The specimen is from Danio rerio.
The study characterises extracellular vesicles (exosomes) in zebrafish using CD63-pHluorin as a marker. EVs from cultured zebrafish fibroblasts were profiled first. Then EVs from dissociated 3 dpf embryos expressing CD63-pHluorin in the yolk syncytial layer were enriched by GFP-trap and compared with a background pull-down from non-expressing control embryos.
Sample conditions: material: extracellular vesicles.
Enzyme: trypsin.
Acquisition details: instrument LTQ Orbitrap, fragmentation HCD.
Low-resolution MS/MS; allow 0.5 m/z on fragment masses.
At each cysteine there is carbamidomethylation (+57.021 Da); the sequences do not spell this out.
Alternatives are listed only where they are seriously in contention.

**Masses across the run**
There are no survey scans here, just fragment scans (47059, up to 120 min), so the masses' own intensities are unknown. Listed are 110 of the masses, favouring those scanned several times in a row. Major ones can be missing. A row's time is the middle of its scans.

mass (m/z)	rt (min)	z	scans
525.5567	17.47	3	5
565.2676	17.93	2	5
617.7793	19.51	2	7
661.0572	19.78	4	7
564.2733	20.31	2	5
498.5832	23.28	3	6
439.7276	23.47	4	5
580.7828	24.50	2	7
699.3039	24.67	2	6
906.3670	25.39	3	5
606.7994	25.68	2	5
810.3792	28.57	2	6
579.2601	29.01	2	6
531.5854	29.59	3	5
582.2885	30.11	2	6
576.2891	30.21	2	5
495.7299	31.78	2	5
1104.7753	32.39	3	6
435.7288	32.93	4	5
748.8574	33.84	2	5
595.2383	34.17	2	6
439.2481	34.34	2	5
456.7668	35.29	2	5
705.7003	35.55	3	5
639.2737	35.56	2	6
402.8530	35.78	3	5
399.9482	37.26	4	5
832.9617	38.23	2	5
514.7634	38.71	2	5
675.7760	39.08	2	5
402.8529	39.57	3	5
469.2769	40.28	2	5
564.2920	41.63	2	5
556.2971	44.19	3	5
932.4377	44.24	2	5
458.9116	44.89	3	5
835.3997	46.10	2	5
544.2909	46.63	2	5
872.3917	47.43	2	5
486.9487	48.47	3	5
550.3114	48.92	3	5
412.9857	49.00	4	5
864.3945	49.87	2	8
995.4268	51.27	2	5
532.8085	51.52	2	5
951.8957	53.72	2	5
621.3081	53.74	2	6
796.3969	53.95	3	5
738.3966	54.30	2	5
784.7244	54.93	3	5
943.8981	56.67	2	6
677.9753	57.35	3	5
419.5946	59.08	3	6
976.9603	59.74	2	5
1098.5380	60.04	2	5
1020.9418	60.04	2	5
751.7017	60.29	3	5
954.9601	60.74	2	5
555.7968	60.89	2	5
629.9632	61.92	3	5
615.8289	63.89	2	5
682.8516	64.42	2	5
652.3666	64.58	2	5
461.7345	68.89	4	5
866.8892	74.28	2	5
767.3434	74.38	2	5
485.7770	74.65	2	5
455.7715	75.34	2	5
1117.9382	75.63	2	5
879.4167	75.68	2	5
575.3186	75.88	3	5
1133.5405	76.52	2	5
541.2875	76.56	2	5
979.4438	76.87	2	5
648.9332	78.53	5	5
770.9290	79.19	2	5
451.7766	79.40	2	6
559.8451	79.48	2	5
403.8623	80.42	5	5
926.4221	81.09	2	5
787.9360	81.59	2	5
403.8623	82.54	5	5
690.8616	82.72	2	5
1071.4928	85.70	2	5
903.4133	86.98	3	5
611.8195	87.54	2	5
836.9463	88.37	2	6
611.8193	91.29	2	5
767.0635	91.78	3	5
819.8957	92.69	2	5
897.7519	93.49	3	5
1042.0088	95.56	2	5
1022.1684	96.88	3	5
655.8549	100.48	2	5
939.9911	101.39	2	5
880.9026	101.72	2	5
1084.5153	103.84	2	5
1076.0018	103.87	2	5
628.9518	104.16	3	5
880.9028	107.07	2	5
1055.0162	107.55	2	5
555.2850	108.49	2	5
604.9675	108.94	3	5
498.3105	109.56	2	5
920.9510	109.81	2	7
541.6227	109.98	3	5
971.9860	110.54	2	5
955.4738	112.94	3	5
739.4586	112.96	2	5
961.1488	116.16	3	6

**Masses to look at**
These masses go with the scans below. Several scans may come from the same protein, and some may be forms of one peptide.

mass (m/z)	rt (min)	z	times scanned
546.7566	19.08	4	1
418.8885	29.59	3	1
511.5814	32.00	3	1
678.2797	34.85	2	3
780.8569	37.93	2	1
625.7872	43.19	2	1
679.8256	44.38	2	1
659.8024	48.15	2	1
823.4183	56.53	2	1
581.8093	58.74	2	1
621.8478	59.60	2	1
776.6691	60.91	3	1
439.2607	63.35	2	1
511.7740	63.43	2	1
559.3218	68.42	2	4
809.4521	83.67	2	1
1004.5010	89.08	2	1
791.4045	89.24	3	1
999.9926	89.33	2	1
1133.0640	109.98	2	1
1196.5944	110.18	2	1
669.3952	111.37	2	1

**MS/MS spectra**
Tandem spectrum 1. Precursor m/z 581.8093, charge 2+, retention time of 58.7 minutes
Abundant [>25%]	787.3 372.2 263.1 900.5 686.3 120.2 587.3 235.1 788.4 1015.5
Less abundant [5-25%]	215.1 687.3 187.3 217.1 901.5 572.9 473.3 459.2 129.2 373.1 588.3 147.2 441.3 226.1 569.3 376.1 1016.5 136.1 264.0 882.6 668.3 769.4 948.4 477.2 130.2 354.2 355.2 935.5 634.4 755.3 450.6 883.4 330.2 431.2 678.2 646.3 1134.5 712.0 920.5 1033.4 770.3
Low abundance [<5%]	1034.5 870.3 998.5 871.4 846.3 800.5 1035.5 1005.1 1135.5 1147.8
Fragment matches:
y7 787.3
y3 372.2
b2 263.1
y8 900.5
y6 686.3
y5 587.3
a2 235.1
y7 13C 788.4
y9 1015.5
y6 13C 687.3
y8 13C 901.5
precursor-H2O(2+) 572.9
y4 473.3
b4-H2O 459.2
y3 13C 373.1
y5 13C 588.3
y1 147.2
y5-H2O 569.3
b3 376.1
y8-H2O 882.6
y6-H2O 668.3
y7-H2O 769.4
b4 477.2
y3-H2O 354.2
b8-H2O 870.3
Suggested sequence: FDLTVNTPQK
Confidence: 99%
Source protein: Pregnancy zone protein isoform X5 (a2m3a, A0A8M6YXV1)

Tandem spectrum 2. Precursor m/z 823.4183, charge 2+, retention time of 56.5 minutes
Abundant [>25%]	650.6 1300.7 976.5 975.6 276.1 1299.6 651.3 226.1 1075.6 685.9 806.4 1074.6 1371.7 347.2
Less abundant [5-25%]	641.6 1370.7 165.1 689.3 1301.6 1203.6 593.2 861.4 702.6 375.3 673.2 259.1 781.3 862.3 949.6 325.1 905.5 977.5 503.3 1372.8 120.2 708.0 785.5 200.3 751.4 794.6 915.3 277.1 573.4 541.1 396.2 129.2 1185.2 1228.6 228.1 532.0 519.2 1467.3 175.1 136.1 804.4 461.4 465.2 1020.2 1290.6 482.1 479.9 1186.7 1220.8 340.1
Fragment matches:
y12(2+) 650.6
y9 975.6
b2 276.1
y12 1299.6
y13(2+) 685.9
y10 1074.6
y13 13C 1371.7
b3 347.2
y13 1370.7
y6 689.3
y8 861.4
y3 375.3
b2-NH3 259.1
y4 503.3
b7 785.5
y1 175.1
y7 804.4
Suggested sequence: FQAPQVNGDSVQTVR
Confidence: 99%
Source protein: Pregnancy zone protein isoform X5 (a2m3a, A0A8M6YXV1)

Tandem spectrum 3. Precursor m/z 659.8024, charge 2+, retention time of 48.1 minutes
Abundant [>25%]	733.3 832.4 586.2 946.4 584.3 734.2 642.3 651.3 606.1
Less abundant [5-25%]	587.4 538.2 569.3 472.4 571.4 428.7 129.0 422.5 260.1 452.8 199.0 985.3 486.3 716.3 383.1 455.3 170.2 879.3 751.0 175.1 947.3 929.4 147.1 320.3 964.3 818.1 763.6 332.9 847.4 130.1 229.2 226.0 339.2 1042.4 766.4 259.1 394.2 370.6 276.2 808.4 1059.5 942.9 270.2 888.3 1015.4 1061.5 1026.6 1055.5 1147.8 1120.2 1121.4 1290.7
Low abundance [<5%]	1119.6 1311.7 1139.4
Fragment matches:
y5 733.3
y6 832.4
y4 586.2
y7 946.4
y5 13C 734.2
b6-NH3 or y4-NH3 569.3
b3 260.1
b7-NH3 or y5-NH3 716.3
y1 175.1
y7 13C 947.3
y7-NH3 929.4
b8 847.4
y8 1059.5
Suggested sequence: GDSLNVFNCHR
Confidence: 99%
Source protein: Receptor for retinol uptake stra6 (stra6, F1RAX4)

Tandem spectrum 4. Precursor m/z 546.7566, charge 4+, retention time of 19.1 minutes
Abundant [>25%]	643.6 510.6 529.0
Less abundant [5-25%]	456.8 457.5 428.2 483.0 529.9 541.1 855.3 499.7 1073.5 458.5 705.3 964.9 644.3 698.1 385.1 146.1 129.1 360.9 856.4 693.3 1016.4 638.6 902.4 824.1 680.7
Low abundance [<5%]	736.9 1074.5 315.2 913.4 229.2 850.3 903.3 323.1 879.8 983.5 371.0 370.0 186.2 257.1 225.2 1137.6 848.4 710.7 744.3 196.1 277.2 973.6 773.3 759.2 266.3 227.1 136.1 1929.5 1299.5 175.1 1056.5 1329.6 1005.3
Fragment matches:
y19(3+) 643.6
y9(2+) 456.8
y4 457.5
y8(2+) 428.2
y11(2+) 541.1
y8 855.3
y19(2+) 964.9
b2 129.1
y8 13C 856.4
b20(3+) 638.6
y6(2+) 315.2
y17(2+) 879.8
y10 983.5
b3 257.1
y12 1137.6
Y immonium 136.1
y1 175.1
b14 1329.6
Suggested sequence: AGQP[Oxidation]GYRGDEGPAGPEGDKGPR
Confidence: 75%
Other possibilities: anything else (confidence 25%)
Source protein: Collagen alpha-1(VI) chain (col6a1, A0AB32U3A8), if the peptide is right

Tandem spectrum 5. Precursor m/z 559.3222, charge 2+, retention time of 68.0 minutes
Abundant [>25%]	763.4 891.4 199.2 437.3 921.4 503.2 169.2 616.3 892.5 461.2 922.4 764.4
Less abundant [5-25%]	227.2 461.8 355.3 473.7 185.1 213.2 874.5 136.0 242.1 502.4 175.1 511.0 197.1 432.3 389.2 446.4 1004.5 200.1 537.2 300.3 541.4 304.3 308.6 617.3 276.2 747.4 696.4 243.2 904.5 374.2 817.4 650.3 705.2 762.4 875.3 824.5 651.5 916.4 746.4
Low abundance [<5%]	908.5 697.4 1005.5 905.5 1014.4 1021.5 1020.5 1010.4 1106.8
Fragment matches:
y6 763.4
y7 891.4
a2 199.2
y7-H2O(2+) 437.3
y4 503.2
y5 616.3
y7 13C 892.5
y6 13C 764.4
b2 227.2
b3 355.3
y7-NH3 874.5
b4 502.4
y1 175.1
y3 432.3
y7(2+) 446.4
y8 1004.5
y2 304.3
y5(2+) 308.6
y5 13C 617.3
y7-NH3 13C 875.3
y6-NH3 746.4
y8 13C 1005.5
Suggested sequence: IIQFIAQER
Confidence: 99%
Source protein: Protein furry homolog-like isoform X1 (fryl, A0AC58I3F5)

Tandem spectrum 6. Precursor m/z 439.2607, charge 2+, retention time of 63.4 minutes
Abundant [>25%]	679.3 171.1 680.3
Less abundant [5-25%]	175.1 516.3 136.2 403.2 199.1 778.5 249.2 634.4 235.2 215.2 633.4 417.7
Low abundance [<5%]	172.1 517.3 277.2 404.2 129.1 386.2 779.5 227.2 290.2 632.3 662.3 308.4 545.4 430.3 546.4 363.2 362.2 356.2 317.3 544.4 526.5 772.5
Fragment matches:
y5 679.3
a2 171.1
y5 13C 680.3
y1 175.1
y4 516.3
Y immonium 136.2
y3 403.2
b2 199.1
y6 778.5
y4 13C 517.3
y3 13C 404.2
y3-NH3 386.2
y6 13C 779.5
y2 290.2
y5-NH3 662.3
precursor-H2O(2+) 430.3
b3 362.2
Suggested sequence: VVYLLDR
Confidence: 99%
Source protein: Pregnancy zone protein isoform X5 (a2m3a, A0A8M6YXV1)

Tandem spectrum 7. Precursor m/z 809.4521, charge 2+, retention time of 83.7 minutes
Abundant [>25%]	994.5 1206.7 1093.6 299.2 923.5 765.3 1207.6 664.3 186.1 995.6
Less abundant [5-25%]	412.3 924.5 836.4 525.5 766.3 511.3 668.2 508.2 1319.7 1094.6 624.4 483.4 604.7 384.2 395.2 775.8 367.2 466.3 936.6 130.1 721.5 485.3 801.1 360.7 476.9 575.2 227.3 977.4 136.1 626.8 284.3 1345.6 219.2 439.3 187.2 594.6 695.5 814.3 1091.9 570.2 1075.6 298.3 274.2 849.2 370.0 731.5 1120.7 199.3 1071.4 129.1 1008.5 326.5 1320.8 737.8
Fragment matches:
y9 994.5
y11 1206.7
y10 1093.6
b3 299.2
y8 923.5
y6 765.3
y11 13C 1207.6
y5 664.3
b2 186.1
y9 13C 995.6
b4 412.3
y8 13C 924.5
y7 836.4
b5 525.5
y6 13C 766.3
b5-NH3 508.2
y12 1319.7
y10 13C 1094.6
b6 624.4
a4 384.2
b4-NH3 395.2
b10-H2O 936.6
y9-NH3 977.4
Y immonium 136.1
y3 439.3
b7 695.5
y10-H2O 1075.6
y12 13C 1320.8
Suggested sequence: ANLILVASATPQTYR
Confidence: 99%
Source protein: Pregnancy zone protein isoform X5 (a2m3a, A0A8M6YXV1)

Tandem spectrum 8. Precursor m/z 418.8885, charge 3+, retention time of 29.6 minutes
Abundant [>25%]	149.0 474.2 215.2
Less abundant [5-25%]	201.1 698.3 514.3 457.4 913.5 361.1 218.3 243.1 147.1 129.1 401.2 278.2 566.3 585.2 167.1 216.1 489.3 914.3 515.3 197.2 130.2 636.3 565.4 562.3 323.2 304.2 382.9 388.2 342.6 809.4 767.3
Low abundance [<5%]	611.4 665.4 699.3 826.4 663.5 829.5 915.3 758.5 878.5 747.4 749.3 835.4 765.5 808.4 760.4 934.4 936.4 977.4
Fragment matches:
y4 474.2
a2 or b4(2+) 215.2
y6 698.3
y8(2+) 457.4
y8 913.5
b2 243.1
y1 147.1
y1-H2O 129.1
a4 401.2
y2 278.2
b9(2+) 489.3
y8 13C 914.3
y10-H2O(2+) 562.3
y7-NH3 809.4
y5 611.4
y6 13C 699.3
y7 826.4
b8 878.5
y7-H2O 808.4
b9 977.4
Suggested sequence: IEVSQSHPVMK
Confidence: 99%
Source protein: Receptor for retinol uptake stra6 (stra6, F1RAX4)

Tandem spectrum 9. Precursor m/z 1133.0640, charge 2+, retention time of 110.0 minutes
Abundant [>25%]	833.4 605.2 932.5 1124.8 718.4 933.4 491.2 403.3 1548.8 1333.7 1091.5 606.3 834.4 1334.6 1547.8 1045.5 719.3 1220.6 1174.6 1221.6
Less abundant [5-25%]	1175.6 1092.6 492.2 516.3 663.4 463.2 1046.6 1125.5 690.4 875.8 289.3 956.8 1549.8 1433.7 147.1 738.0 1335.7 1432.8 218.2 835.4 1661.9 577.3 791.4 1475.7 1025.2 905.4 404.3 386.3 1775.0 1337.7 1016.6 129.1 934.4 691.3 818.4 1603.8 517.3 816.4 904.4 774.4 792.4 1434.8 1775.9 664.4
Fragment matches: none made
Suggested sequence: not identified

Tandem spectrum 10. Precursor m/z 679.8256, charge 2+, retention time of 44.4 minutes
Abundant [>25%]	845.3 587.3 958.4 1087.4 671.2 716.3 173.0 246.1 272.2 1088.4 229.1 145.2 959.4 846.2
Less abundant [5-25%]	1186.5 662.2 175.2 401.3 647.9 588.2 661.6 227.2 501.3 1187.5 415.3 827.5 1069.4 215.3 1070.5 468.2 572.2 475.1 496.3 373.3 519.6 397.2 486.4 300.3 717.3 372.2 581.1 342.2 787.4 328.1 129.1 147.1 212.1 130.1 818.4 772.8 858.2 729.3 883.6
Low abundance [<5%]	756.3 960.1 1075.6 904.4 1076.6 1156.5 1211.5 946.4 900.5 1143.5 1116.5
Fragment matches:
y7 845.3
y5 587.3
y8 958.4
y9 1087.4
precursor-H2O(2+) 671.2
y6 716.3
b2 173.0
y2 246.1
b3 272.2
y9 13C 1088.4
y2-NH3 229.1
a2 145.2
y8 13C 959.4
y7 13C 846.2
y10 1186.5
y1 175.2
b4 401.3
y5 13C 588.2
y10 13C 1187.5
y9-H2O 1069.4
b5-H2O 496.3
a4 373.3
y6 13C 717.3
a11 1156.5
Suggested sequence: TAVELEEPEDAR
Confidence: 99%
Source protein: Pre-mRNA-processing factor 6 (prpf6, A0A2R8PWG5)

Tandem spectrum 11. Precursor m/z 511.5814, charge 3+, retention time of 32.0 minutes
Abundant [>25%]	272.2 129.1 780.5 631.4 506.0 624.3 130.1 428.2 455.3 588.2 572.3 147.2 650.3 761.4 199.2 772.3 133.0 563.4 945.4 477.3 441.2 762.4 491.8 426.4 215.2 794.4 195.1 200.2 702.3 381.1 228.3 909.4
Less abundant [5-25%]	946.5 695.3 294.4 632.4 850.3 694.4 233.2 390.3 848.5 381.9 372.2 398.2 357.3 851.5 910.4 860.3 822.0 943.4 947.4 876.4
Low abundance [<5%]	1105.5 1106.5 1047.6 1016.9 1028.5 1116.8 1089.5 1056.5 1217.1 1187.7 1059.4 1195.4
Fragment matches:
b2 272.2
a1 or y1-H2O 129.1
y12(2+) 631.4
y6 624.3
b4 428.2
b8(2+) 455.3
b5 588.2
b10(2+) 572.3
y1 147.2
b12(2+) 650.3
y7 761.4
b7 772.3
b10-H2O(2+) 563.4
y9 945.4
y5 477.3
y7(2+) 381.1
b8 909.4
y9 13C 946.5
y4 390.3
y8 848.5
y4-H2O or y7-H2O(2+) 372.2
b8 13C 910.4
y10 1105.5
y10 13C 1106.5
b9 1056.5
Suggested sequence: RN[Deamidated]GVCPSHFSVGSK
Confidence: 99%
Source protein: Small ribosomal subunit protein eS19 (rps19, A0A0R4IJ49)

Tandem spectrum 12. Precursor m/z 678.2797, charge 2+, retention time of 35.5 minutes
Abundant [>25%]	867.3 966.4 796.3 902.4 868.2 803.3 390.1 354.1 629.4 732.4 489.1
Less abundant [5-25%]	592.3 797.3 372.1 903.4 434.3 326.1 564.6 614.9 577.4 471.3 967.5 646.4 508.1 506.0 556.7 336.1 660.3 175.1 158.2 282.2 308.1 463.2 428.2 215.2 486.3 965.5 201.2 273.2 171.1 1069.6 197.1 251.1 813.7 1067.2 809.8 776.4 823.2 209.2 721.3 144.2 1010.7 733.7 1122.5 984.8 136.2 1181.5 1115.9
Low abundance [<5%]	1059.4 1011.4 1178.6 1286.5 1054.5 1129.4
Fragment matches: none made
Suggested sequence: unknown

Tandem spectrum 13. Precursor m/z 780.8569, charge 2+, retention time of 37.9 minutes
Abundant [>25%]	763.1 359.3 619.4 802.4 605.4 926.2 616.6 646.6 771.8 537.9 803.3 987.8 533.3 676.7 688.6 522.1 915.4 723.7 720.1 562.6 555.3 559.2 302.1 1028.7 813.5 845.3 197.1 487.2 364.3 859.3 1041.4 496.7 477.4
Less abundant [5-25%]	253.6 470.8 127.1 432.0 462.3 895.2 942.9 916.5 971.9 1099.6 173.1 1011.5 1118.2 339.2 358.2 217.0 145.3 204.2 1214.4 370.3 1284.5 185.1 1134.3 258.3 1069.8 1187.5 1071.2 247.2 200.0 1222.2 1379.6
Fragment matches:
y3 359.3
y7 802.4
b6 646.6
precursor-H2O(2+) 771.8
b5 533.3
y6 688.6
y8 915.4
b3 302.1
y9 1028.7
y4 487.2
b4 462.3
y8 13C 916.5
y10 1099.6
b2 173.1
y9-NH3 1011.5
a2 145.3
Suggested sequence: GDECALINNSQPSR
Confidence: 99%
Source protein: Plectin isoform X1 (plecb, A0A8M9PDC8)

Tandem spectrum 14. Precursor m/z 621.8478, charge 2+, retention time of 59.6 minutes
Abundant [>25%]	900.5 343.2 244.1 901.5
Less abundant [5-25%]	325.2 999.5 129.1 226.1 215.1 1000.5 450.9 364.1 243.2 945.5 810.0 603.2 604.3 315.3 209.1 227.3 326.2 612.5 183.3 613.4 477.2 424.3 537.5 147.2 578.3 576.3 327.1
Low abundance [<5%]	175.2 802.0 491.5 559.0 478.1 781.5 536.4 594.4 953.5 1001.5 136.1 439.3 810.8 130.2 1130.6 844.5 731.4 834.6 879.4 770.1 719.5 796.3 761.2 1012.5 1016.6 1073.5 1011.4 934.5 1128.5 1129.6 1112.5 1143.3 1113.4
Fragment matches:
y8 900.5
b3 343.2
b2 244.1
y8 13C 901.5
b3-H2O 325.2
y9 999.5
y1-H2O 129.1
b2-H2O 226.1
y9 13C 1000.5
y8(2+) 450.9
y3 364.1
a3 315.3
y4 477.2
y1 147.2
y5 576.3
b5-NH3 536.4
b8 879.4
Suggested sequence: DKVPLNVLCGK
Confidence: 99%
Source protein: Collagen alpha-1(VI) chain (col6a1, A0AB32U3A8)

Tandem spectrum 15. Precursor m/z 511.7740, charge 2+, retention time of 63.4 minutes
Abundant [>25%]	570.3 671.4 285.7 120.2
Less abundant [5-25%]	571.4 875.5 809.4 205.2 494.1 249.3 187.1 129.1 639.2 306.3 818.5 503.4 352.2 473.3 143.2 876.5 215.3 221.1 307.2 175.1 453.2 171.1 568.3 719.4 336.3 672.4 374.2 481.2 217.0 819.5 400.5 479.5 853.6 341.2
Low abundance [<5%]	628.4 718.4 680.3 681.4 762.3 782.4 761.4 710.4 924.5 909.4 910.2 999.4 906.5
Fragment matches:
y5 570.3
y6 671.4
y5(2+) 285.7
y5 13C 571.4
y8 875.5
b2 205.2
b2-H2O 187.1
y7 818.5
b3 352.2
y4 473.3
y8 13C 876.5
y1 175.1
b4 453.2
y6(2+) 336.3
y6 13C 672.4
y3 374.2
y7 13C 819.5
Suggested sequence: FGFTPVQAR
Confidence: 99%
Source protein: Lysosomal dipeptide transporter MFSD1 (mfsd1, Q32LQ6)

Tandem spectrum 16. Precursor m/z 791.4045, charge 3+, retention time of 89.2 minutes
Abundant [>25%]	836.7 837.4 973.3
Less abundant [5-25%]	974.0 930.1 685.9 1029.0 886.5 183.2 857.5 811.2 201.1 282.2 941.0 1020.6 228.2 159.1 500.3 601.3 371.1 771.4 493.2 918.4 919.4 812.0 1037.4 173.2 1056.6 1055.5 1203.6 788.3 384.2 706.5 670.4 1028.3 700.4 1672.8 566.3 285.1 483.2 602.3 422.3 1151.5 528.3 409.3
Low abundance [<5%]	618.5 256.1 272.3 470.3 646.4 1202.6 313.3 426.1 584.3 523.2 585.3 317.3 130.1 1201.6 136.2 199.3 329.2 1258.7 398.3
Fragment matches:
y15(2+) 836.7
b16(2+) 837.4
y18(2+) 973.3
b2-H2O 183.2
b2 201.1
b3-H2O 282.2
y4 500.3
y5 601.3
y7 771.4
y8 918.4
y19(2+) or y9-H2O 1037.4
a2 173.2
y9 1055.5
y6 700.4
b16 1672.8
y4-NH3 483.2
y9(2+) 528.3
y10 1202.6
Suggested sequence: VTVQSSVPTGDVFHFAVTPNNR
Confidence: 99%
Source protein: Pregnancy zone protein isoform X5 (a2m3a, A0A8M6YXV1)

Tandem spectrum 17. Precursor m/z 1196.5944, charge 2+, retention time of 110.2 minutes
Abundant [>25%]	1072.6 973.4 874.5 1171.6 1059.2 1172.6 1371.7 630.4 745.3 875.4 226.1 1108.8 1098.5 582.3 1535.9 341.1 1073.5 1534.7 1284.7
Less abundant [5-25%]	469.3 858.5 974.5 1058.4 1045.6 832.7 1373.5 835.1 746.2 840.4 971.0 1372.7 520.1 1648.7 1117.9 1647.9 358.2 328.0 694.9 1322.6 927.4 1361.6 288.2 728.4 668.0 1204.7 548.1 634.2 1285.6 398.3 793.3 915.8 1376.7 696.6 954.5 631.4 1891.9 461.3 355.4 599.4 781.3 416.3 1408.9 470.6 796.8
Fragment matches:
y9 1072.6
y8 973.4
y7 874.5
y10 1171.6
y10 13C 1172.6
y12 1371.7
y5 630.4
y6 or b6 745.3
y7 13C 875.4
y13 13C 1535.9
y9 13C 1073.5
y13 1534.7
y11 1284.7
b7 858.5
y8 13C 974.5
y18(2+) 1058.4
b7-H2O 840.4
y12 13C 1372.7
y14 or b14 1647.9
y2 288.2
b6-NH3 or y6-NH3 728.4
b10-NH3 1204.7
y11 13C 1285.6
y5 13C 631.4
b5-H2O 599.4
Suggested sequence: FEPQDQLYSLVVVEDNNNIR
Confidence: 99%
Source protein: Pregnancy zone protein isoform X5 (a2m3a, A0A8M6YXV1)

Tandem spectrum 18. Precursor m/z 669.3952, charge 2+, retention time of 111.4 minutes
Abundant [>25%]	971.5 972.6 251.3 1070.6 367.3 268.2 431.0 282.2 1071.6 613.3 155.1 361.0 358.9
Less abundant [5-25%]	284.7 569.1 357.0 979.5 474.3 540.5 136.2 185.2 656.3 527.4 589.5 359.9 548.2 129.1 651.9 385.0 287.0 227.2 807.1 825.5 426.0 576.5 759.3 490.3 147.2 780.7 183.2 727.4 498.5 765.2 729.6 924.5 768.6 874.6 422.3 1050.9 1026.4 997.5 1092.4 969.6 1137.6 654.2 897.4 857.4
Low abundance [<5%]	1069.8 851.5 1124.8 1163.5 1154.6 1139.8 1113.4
Fragment matches:
y8 971.5
y8 13C 972.6
b2-NH3 251.3
y9 1070.6
b3 367.3
b2 268.2
y9 13C 1071.6
b8 979.5
y4 474.3
y1-H2O 129.1
b8(2+) 490.3
y1 147.2
y7 874.6
y7-NH3 857.4
Suggested sequence: [Delta:H(2)C(2)]-LKVPDWVDIVK
Confidence: 80%
Other possibilities: anything else (confidence 20%)
Source protein: Small ribosomal subunit protein eS19 (rps19, A0A0R4IJ49), if the peptide is right

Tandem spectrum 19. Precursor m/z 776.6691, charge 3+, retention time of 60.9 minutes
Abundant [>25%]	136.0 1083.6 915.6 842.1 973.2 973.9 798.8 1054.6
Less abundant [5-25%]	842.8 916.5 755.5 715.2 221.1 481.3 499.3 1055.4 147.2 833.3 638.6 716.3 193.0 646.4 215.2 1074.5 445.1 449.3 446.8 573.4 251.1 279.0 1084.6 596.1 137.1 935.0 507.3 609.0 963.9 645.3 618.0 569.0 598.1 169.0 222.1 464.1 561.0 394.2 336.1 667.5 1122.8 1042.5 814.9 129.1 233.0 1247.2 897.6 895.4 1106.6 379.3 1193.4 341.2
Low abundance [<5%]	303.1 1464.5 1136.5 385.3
Fragment matches:
Y immonium 136.0
y16(2+) 915.6
y15(2+) 842.1
y17(2+) 973.2
y14(2+) 798.8
y18(2+) 1054.6
b6-H2O 715.2
b2 221.1
y4 481.3
b4 499.3
y1 147.2
b5 646.4
b9(2+) 569.0
y3 394.2
y1-H2O 129.1
y8 895.4
b9 1136.5
Suggested sequence: YGYDFSSCRPTVEGEVSSCK
Confidence: 99%
Source protein: Solute carrier family 12 member 2 (slc12a2, A0A0G2KTI4)

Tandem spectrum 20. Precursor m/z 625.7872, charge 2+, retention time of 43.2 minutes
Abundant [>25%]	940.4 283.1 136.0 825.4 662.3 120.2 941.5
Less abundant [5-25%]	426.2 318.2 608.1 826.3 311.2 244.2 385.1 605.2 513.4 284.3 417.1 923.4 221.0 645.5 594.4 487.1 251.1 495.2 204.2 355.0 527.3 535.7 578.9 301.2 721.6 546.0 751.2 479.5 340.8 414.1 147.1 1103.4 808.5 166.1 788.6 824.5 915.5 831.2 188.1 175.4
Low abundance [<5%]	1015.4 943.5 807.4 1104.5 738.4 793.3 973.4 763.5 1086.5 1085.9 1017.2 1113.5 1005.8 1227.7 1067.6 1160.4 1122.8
Fragment matches:
y9 940.4
a2 283.1
Y immonium 136.0
y8 825.4
y7 662.3
y9 13C 941.5
b3 426.2
y3 318.2
y8 13C 826.3
b2 311.2
y6 605.2
y4 417.1
y9-NH3 923.4
y2 204.2
y3-NH3 301.2
y1 147.1
y10 1103.4
y8-H2O 807.4
Suggested sequence: FYDYGSTVNGK
Confidence: 99%
Source protein: Pregnancy zone protein isoform X5 (a2m3a, A0A8M6YXV1)

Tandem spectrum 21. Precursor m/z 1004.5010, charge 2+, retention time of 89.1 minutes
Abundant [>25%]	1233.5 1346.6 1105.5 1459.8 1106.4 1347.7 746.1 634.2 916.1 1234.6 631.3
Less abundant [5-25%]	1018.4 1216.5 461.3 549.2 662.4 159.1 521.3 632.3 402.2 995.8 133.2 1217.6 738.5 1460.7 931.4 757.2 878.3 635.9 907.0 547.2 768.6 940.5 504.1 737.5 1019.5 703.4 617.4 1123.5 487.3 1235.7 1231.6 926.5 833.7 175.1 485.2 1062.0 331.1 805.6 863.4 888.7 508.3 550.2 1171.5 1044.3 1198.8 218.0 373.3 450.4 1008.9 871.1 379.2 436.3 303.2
Fragment matches:
y12 1233.5
y13 1346.6
y11 1105.5
y14 1459.8
y11 13C 1106.4
y13 13C 1347.7
y7 746.1
y12 13C 1234.6
y6 631.3
y10 1018.4
y12-NH3 1216.5
y4 461.3
b5 549.2
b6 662.4
a5 521.3
y12-NH3 13C 1217.6
y14 13C 1460.7
y9 931.4
y10 13C 1019.5
y12(2+) 617.4
y1 175.1
b5 13C 550.2
b3 379.2
b4 436.3
y2 303.2
Suggested sequence: AFCGLLLQSSGQDGLSAQR
Confidence: 99%
Source protein: Receptor for retinol uptake stra6 (stra6, F1RAX4)

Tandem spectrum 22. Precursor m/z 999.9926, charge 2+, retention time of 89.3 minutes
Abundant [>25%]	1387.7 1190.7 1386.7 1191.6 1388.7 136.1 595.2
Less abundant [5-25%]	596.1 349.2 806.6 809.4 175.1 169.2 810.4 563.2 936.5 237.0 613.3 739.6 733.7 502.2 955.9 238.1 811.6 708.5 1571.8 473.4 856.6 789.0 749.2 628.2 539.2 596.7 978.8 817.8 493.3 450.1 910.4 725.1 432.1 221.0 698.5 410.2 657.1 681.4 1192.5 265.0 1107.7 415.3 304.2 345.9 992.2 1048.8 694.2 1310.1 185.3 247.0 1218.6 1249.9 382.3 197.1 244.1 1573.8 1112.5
Fragment matches:
y10 1190.7
y12 1386.7
y10 13C 1191.6
b5-H2O 595.2
y6 or b7 809.4
y1 175.1
y4 563.2
a2 237.0
b5 613.3
y14 1571.8
b3-H2O 410.2
b2 265.0
b2-H2O 247.0
Suggested sequence: YTYGQPVPGQVFVEVCR
Confidence: 90%
Source protein: Pregnancy zone protein isoform X5 (a2m3a, A0A8M6YXV1)

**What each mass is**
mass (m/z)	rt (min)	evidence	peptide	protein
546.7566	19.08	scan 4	AGQP[Oxidation]GYRGDEGPAGPEGDKGPR (uncertain)	col6a1, if the peptide is right
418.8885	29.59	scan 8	IEVSQSHPVMK	stra6
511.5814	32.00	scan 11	RN[Deamidated]GVCPSHFSVGSK	rps19
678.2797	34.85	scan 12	unlabelled	-
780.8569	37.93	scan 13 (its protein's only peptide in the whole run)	GDECALINNSQPSR	plecb (rests on one peptide)
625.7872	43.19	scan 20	FYDYGSTVNGK	a2m3a
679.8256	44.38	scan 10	TAVELEEPEDAR	prpf6
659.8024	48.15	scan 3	GDSLNVFNCHR	stra6
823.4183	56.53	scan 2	FQAPQVNGDSVQTVR	a2m3a
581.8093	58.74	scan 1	FDLTVNTPQK	a2m3a
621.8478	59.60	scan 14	DKVPLNVLCGK	col6a1
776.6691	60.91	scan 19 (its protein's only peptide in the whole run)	YGYDFSSCRPTVEGEVSSCK	slc12a2 (rests on one peptide)
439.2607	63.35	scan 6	VVYLLDR	a2m3a
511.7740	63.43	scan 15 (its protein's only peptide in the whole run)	FGFTPVQAR	mfsd1 (rests on one peptide)
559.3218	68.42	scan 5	IIQFIAQER	fryl
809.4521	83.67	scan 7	ANLILVASATPQTYR	a2m3a
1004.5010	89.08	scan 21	AFCGLLLQSSGQDGLSAQR	stra6
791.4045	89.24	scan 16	VTVQSSVPTGDVFHFAVTPNNR	a2m3a
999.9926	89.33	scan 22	YTYGQPVPGQVFVEVCR	a2m3a
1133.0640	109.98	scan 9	unlabelled	-
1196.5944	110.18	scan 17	FEPQDQLYSLVVVEDNNNIR	a2m3a
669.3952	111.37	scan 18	[Delta:H(2)C(2)]-LKVPDWVDIVK (uncertain)	rps19, if the peptide is right

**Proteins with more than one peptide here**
- Scans 1, 2, 6, 7, 16, 17, 20 and 22: 8 peptides of Pregnancy zone protein isoform X5 (a2m3a, A0A8M6YXV1). These scans cover residues 108-122, 173-192, 246-255, 271-287, 375-385, 400-406, 437-451 and 1272-1293 of its 1465 residues.
- Scans 3, 8 and 21: 3 peptides of Receptor for retinol uptake stra6 (stra6, F1RAX4). These scans cover residues 377-387 and 551-580 of its 670 residues.